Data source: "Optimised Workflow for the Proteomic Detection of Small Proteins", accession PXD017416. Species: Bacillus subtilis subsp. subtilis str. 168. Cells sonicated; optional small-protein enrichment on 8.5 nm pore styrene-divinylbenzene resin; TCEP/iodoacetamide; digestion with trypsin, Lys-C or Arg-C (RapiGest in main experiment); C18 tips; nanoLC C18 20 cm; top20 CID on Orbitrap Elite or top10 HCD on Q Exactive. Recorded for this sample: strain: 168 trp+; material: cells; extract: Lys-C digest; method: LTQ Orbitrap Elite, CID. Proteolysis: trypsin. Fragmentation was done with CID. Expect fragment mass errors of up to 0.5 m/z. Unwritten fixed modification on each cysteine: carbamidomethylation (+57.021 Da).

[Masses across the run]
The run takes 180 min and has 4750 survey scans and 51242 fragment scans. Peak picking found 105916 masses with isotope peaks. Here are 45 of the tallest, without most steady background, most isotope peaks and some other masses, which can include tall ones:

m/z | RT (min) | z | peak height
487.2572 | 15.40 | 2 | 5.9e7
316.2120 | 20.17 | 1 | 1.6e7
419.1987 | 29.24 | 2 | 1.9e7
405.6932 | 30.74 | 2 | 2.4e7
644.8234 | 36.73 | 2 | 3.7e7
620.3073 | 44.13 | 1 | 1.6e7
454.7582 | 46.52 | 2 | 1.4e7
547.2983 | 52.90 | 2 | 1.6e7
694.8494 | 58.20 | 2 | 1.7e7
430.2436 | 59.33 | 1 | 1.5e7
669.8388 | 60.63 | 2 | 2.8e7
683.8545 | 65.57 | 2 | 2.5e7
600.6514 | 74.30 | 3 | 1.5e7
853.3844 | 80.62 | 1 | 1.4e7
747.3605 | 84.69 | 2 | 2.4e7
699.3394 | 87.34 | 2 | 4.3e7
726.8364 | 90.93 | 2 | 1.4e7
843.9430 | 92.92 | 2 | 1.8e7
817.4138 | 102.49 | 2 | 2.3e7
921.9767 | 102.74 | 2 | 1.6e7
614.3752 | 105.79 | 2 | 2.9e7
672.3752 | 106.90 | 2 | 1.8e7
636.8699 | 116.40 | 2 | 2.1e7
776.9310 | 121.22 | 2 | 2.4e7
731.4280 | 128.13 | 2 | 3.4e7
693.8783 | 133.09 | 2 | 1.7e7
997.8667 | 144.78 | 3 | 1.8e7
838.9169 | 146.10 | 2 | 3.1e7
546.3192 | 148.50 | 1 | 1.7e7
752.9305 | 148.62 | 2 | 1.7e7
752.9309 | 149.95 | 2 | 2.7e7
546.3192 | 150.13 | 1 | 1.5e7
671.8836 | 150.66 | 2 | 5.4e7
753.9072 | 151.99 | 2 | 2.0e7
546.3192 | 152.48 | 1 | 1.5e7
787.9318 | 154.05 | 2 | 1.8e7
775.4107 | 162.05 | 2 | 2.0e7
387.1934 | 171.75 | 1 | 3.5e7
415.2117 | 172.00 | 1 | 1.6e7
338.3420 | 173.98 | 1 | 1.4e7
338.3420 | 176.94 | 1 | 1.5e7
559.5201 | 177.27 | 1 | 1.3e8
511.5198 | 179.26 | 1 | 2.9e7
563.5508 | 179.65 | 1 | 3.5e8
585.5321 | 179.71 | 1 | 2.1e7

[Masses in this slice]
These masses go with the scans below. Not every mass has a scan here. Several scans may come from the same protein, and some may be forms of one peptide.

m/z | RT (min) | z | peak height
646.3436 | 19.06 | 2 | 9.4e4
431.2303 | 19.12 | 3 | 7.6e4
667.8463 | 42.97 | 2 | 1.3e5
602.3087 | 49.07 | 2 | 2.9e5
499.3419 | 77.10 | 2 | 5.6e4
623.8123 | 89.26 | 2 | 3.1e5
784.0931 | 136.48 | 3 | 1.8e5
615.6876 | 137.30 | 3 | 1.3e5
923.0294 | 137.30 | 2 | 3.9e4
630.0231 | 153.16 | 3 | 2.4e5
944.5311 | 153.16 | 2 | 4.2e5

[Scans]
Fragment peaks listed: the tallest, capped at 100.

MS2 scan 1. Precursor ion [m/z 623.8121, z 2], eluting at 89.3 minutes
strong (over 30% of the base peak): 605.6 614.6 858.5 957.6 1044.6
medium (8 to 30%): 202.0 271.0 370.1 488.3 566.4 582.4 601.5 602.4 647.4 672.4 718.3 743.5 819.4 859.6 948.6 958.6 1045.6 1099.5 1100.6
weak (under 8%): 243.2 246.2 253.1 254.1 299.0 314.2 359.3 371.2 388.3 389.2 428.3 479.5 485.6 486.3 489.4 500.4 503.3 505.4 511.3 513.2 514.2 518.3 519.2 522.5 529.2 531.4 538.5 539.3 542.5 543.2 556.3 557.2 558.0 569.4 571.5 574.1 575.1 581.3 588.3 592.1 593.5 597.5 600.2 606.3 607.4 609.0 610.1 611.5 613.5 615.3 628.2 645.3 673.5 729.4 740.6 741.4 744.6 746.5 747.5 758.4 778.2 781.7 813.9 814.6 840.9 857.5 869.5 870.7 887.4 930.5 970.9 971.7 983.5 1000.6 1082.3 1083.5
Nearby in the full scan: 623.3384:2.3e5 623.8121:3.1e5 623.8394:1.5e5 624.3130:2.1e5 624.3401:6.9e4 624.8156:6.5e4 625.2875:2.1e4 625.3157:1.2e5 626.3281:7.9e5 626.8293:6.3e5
Fragment matches: p-H2O++ 614.6, b8 858.5, y9-NH3 1044.6, b8 13C 859.6, y9-NH3 13C 1045.6, y7 819.4, a3 271.0, y8 948.6, b10 1100.6, y5 647.4, b6-H2O 582.4, y6 718.3, y4 518.3, b7 729.4, y8-H2O 930.5, b6 600.2, b4 428.3, b5 529.2, b5-H2O 511.3
Peptide call: (+43.01)-AALETAEEIEK
ID confidence: good, 85%
Protein: Enoyl-[acyl-carrier-protein] reductase [NADPH] FabL (fabL, P71079)

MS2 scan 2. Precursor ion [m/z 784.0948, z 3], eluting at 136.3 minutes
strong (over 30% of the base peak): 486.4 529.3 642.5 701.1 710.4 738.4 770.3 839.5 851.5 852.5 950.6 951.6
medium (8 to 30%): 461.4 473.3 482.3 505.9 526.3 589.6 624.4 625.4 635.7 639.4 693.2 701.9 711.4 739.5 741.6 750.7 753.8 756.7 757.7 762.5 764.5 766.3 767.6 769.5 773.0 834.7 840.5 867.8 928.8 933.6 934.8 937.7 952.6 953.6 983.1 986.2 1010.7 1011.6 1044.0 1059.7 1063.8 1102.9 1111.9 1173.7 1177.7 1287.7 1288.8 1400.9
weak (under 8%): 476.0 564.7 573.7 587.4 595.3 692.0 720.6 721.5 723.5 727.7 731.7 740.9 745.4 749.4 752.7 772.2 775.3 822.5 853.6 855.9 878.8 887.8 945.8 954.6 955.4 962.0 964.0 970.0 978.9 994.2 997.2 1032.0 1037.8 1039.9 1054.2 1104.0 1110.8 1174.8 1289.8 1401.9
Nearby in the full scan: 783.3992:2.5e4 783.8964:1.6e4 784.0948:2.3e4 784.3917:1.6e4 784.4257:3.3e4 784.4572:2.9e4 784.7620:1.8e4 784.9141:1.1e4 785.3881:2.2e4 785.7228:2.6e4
Fragment matches: b13++ 701.1, y7 851.5, y8 950.6, y6 738.4, y7 13C 852.5, b7 710.4, b8 839.5, y8 13C 951.6, b10 1010.7, b12 1287.7, b14-H2O++ 741.6, y13++ 756.7, b11 1173.7, y5 624.4, b10++ 505.9, b9 953.6, y6 13C 739.5, b10 13C 1011.6, b8 13C 840.5, b12 13C 1288.8, y9 1063.8, b14++ 750.7, b13 1400.9, b20++ 1102.9, b6 639.4, y10++ 589.6, b7 13C 711.4, y5 13C 625.4, b5 526.3, y4 461.4, y10 1177.7, b17++ 945.8, b11++ 587.4, b8-NH3 822.5, b11 13C 1174.8, b9 13C 954.6, b13 13C 1401.9
Peptide call: (+43.01)-AAAIRLAENGYNIVINYARSK
ID confidence: fair, 65%
Protein: Enoyl-[acyl-carrier-protein] reductase [NADPH] FabL (fabL, P71079), if the peptide is right

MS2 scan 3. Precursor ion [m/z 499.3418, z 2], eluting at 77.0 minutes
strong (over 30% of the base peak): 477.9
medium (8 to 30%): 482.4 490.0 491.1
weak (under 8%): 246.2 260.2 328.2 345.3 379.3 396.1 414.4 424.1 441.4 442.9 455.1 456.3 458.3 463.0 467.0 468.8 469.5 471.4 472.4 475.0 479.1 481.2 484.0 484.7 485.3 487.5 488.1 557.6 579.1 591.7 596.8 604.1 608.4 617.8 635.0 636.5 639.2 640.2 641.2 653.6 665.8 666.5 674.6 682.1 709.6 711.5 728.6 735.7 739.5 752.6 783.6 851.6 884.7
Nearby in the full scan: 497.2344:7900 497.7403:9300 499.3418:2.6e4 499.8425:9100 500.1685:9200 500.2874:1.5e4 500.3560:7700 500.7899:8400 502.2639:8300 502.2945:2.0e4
Fragment matches: p-H2O++ 490.0, y5 557.6, y7++ 414.4, y8++ 442.9, y6 728.6, y4 458.3, y3 345.3, b6-NH3 636.5, b6 653.6
Peptide call: LGVK(+43.01)VLVVK
ID confidence: good, 90%
Protein: Enoyl-[acyl-carrier-protein] reductase [NADPH] FabL (fabL, P71079)

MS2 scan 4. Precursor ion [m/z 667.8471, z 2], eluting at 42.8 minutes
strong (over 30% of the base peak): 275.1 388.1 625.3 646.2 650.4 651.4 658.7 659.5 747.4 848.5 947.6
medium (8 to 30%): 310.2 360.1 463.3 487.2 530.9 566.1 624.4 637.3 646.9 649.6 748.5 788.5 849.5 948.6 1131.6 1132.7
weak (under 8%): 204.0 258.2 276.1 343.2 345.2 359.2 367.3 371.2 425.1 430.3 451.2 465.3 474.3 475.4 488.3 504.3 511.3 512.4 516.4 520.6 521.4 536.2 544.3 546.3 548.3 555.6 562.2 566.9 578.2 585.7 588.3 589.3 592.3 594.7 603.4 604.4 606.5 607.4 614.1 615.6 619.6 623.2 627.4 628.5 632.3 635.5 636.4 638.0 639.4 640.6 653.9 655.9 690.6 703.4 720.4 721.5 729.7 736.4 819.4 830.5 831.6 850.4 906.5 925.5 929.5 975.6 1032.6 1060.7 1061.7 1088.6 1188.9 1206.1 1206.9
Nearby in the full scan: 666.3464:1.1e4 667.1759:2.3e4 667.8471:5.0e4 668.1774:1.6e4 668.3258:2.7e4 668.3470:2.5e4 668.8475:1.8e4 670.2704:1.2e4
Fragment matches: y9 848.5, b2 275.1, p-H2O++ 658.7, y8 747.4, b3 388.1, y10 947.6, y9 13C 849.5, y12 1131.6, y8 13C 748.5, y11++ 530.9, y10 13C 948.6, b4 487.2, y12++ or b11++ 566.1, y12 13C 1132.7, a3 or y4 360.1, y11 1060.7, b5 588.3, y6 603.4, y10-H2O 929.5, y9-H2O 830.5, b9 975.6, y11 13C 1061.7, y6 13C 604.4, y9-H2O 13C 831.6, y4-NH3 343.2, b8 819.4, b4 13C 488.3, y5 516.4
Peptide call: (+43.01)-CALVTGSSRGVGK
ID confidence: good, 85%
Protein: Enoyl-[acyl-carrier-protein] reductase [NADPH] FabL (fabL, P71079)

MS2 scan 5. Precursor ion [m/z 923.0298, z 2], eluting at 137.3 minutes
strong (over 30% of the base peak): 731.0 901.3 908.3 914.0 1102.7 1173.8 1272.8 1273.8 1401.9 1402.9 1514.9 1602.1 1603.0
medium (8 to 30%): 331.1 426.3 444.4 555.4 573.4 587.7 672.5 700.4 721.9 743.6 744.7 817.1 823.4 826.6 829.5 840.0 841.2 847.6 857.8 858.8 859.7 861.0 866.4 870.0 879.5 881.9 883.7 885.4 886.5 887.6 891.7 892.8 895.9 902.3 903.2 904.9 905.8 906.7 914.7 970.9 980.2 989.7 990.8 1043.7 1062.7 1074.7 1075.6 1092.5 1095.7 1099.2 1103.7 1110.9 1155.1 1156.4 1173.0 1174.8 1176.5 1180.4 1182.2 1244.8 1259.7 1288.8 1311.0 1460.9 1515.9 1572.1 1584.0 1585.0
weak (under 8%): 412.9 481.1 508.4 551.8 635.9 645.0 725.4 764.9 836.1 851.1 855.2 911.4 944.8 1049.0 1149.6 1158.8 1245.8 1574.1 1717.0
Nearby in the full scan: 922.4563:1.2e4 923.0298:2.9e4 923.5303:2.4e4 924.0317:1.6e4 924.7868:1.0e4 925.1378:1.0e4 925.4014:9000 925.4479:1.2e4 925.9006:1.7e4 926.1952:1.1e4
Fragment matches: b15 1602.1, b12 1272.8, b15 13C 1603.0, b13 1401.9, b10 1102.7, p-H2O++ 914.0, b14 1514.9, b12 13C 1273.8, b11 1173.8, b13 13C 1402.9, y13++ 731.0, b15-H2O 1584.0, y5 573.4, y5-H2O 555.4, y7 743.6, b10 13C 1103.7, b14 13C 1515.9, y16++ 887.6, b11 13C 1174.8, y6 672.5, b8 826.6, b15-H2O 13C 1585.0, b9 989.7, a10 1074.7, y11-NH3 1259.7, y4 444.4, y13 1460.9, y7 13C 744.7, b9 13C 990.8, a15 1574.1, y7-H2O 725.4, y10-NH3 1158.8
Peptide call: AALEALTRYLAVELSPK
ID confidence: firm, 99%
Protein: Enoyl-[acyl-carrier-protein] reductase [NADPH] FabL (fabL, P71079)

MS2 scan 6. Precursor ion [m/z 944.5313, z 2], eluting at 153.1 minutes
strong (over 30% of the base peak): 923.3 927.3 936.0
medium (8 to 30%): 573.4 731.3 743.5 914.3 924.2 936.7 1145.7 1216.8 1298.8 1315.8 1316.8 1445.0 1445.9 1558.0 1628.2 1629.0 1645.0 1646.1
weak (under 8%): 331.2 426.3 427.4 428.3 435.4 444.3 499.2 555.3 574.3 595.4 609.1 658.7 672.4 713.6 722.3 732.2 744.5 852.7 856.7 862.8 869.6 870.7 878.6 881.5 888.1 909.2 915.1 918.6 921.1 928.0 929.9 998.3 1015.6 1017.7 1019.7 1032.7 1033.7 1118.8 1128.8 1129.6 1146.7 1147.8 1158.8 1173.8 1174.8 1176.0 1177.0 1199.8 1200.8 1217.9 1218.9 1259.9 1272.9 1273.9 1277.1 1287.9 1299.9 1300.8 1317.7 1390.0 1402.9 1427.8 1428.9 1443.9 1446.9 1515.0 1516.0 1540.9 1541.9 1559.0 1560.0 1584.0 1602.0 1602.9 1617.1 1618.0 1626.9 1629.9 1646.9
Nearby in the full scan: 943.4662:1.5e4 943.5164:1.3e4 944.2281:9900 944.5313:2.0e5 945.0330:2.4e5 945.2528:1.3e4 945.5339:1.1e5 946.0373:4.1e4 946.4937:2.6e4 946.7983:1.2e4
Relative to scan 5, the neutral mass is about 43.00 Da heavier. Recurring here: scan 5's y4, y5, y6, y7 and y13++. Moved by the same mass: scan 5's b8 to 869.6, b9 to 1032.7, b10 to 1145.7, b11 to 1216.8, b12 to 1315.8.
Fragment matches: p-H2O++ 936.0, b15 1645.0, b12 1315.8, b15 13C 1646.1, b13 1445.0, b10 1145.7, y5 573.4, b12 13C 1316.8, y13++ 731.3, b11 1216.8, b14 1558.0, y7 743.5, b13 13C 1445.9, b12-NH3 1298.8, b10 13C 1146.7, b13-NH3 13C 1428.9, b8 869.6, b11 13C 1217.9, b13-NH3 1427.8, b9 1032.7, y3 331.2, b14 13C 1559.0, y6 672.4, y4 444.3, y5 13C 574.3, b12-NH3 13C 1299.9, y9 1019.7, y5-H2O 555.3, b14-NH3 1540.9, y10-NH3 1158.8, y11-NH3 1259.9, b15-H2O 1626.9, a12 1287.9, b4 428.3, b8 13C 870.7, b9 13C 1033.7, y8 856.7, b11-NH3 1199.8, b5 499.2, y7 13C 744.5, b7 713.6, b11-NH3 13C 1200.8
Peptide call: (+43.01)-AALEALTRYLAVELSPK
ID confidence: fair, 80%
Protein: Enoyl-[acyl-carrier-protein] reductase [NADPH] FabL (fabL, P71079), if the peptide is right

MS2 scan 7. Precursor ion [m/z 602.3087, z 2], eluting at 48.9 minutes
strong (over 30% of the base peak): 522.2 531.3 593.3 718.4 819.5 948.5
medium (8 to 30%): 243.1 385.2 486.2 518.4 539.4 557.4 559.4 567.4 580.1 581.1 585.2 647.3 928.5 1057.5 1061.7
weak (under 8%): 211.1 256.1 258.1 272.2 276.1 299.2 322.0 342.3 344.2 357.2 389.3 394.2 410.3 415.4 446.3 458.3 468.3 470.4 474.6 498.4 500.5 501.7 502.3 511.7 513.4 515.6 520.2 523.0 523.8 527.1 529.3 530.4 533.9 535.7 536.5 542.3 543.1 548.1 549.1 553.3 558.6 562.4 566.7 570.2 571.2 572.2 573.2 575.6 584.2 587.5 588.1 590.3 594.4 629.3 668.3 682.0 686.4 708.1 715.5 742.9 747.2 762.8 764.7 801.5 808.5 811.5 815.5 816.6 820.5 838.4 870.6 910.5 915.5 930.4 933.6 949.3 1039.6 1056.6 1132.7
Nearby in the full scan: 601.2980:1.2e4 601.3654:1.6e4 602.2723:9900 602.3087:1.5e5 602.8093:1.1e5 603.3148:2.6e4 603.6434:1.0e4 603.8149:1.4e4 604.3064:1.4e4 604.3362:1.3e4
Against scan 1, this peptide measures about 43.01 Da lighter. Recurring here: that scan's y4, y5, y6, y7 and y8. Moved by the same mass: scan 1's b4 to 385.2, b5 to 486.2, b6 to 557.4, b7 to 686.4, b8 to 815.5.
Fragment matches: p-H2O++ 593.3, y7 819.5, y9++ 531.3, y8 948.5, y6 718.4, y5 647.3, b6 557.4, y9 1061.7, b5 486.2, b10 1057.5, y4 518.4, b9 928.5, b4 385.2, b6-H2O 539.4, y3 389.3, y8-H2O 930.4, b3 256.1, b8 815.5, y2 276.1, b5-H2O 468.3, b7-H2O 668.3, b6 13C 558.6, b7 686.4, y7-H2O 801.5, b9-H2O 910.5, y5-H2O 629.3, a6 529.3, y7++ 410.3, a4 357.2, y2-H2O 258.1, y7 13C 820.5, y8 13C 949.3, b8 13C 816.6
Peptide call: AALETAEEIEK
ID confidence: firm, 99%
Protein: Enoyl-[acyl-carrier-protein] reductase [NADPH] FabL (fabL, P71079)

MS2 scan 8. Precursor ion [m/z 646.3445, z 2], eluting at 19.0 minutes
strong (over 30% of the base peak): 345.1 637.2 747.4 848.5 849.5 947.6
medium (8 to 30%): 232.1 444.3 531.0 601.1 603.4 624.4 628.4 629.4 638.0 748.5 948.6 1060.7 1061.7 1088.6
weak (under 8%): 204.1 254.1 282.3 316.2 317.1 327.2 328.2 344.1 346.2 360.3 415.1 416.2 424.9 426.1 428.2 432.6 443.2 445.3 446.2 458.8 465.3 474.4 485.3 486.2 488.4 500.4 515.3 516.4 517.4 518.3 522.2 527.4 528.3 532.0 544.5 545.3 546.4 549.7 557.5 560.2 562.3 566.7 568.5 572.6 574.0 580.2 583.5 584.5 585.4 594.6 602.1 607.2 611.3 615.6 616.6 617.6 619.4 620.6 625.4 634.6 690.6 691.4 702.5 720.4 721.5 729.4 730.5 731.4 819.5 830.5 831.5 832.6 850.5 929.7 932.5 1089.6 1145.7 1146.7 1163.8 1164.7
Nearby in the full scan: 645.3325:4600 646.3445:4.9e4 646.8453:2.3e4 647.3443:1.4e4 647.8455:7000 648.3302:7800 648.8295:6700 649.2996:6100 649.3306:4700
Against scan 4, the neutral mass is about 43.01 Da lighter. The peaks in common include scan 4's y6, y8, y9, y10, y11 and y11++. Shifted by that mass: scan 4's b2 to 232.1, b3 to 345.1, b4 to 444.3, b9 to 932.5.
Fragment matches: y9 848.5, b3 345.1, y10 947.6, y8 747.4, y9 13C 849.5, p-H2O++ 637.2, y11++ 531.0, y6 603.4, b11 1088.6, y10 13C 948.6, y8 13C 748.5, y11 1060.7, b4 444.3, b2 232.1, y11 13C 1061.7, y7 690.6, b11 13C 1089.6, y9-NH3 831.5, y9++ 424.9, y10++ 474.4, y9-H2O 830.5, b3-H2O 327.2, b12 1145.7, b9 932.5, y8-NH3 730.5, b4 13C 445.3, a3 317.1, b12 13C 1146.7, y9-NH3 13C 832.6, y7 13C 691.4, y8-NH3 13C 731.4
Peptide call: CALVTGSSRGVGK
ID confidence: firm, 99%
Protein: Enoyl-[acyl-carrier-protein] reductase [NADPH] FabL (fabL, P71079)

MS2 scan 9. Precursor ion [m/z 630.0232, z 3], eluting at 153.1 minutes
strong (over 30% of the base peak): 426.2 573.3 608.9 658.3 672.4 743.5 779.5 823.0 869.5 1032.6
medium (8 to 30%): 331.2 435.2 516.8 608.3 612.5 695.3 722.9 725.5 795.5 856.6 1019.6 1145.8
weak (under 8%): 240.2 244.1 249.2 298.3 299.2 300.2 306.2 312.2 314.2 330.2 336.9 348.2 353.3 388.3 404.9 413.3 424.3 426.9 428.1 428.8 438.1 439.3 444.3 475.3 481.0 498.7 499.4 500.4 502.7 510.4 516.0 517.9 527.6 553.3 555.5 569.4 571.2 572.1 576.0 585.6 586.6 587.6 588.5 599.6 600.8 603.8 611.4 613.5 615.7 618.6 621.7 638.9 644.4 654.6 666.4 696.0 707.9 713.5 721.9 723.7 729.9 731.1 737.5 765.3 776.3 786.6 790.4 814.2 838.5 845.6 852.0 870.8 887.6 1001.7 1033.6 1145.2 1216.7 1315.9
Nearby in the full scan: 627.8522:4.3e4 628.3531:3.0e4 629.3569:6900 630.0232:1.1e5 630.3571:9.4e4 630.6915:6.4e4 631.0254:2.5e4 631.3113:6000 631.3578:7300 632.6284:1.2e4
Compared with scan 5, this peptide measures about 43.00 Da heavier. Shared peaks include that scan's y4, y5, y6, y7, y13++ and y16++. Shifted by that mass: that scan's b8 to 869.5, b9 to 1032.6, b10 to 1145.8, b11 to 1216.7, b12 to 1315.9.
Fragment matches: y7 743.5, y5 573.3, y11+++ or b8-H2O++ 426.2, b9 1032.6, b12++ 658.3, b11++ 608.9, y6 672.4, b14++ 779.5, b8 869.5, b15++ 823.0, y9 1019.6, y8 856.6, y3 331.2, b8++ 435.2, y14++ 795.5, b9++ 516.8, b13++ 722.9, b6 612.5, b10 1145.8, y7-H2O 725.5, y12++ or b7-H2O 695.3, y2 244.1, y16++ 887.6, b11 1216.7, y13++ 731.1, y4 444.3, y15++ 852.0, b5 499.4, y9++ 510.4, y10++ 588.5, b12 1315.9, b9 13C 1033.6, y8-H2O 838.5, b6 13C 613.5, b3 299.2, y11++ 638.9, b7 713.5, y3-NH3 314.2, y8++ 428.8, b5 13C 500.4
Peptide call: (+43.01)-AALEALTRYLAVELSPK
ID confidence: good, 85%
Protein: Enoyl-[acyl-carrier-protein] reductase [NADPH] FabL (fabL, P71079)

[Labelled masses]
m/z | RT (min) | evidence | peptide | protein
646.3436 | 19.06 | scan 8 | CALVTGSSRGVGK | fabL
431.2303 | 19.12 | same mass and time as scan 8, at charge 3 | CALVTGSSRGVGK | fabL
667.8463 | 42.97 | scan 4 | (+43.01)-CALVTGSSRGVGK | fabL
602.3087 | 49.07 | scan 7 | AALETAEEIEK | fabL
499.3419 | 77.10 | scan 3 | LGVK(+43.01)VLVVK | fabL
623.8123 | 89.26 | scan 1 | (+43.01)-AALETAEEIEK | fabL
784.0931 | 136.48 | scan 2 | (+43.01)-AAAIRLAENGYNIVINYARSK (uncertain) | fabL, if the peptide is right
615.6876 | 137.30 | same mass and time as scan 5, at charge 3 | AALEALTRYLAVELSPK | fabL
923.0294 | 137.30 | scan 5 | AALEALTRYLAVELSPK | fabL
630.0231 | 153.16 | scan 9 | (+43.01)-AALEALTRYLAVELSPK | fabL
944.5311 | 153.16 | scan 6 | (+43.01)-AALEALTRYLAVELSPK (uncertain) | fabL, if the peptide is right

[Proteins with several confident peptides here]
- Scans 1, 3, 4, 5, 7, 8 and 9: 4 peptides of Enoyl-[acyl-carrier-protein] reductase [NADPH] FabL (fabL, P71079). These scans cover residues 6-18, 41-60 and 159-175 of its 250 residues. Scans 2 and 6 may belong here too.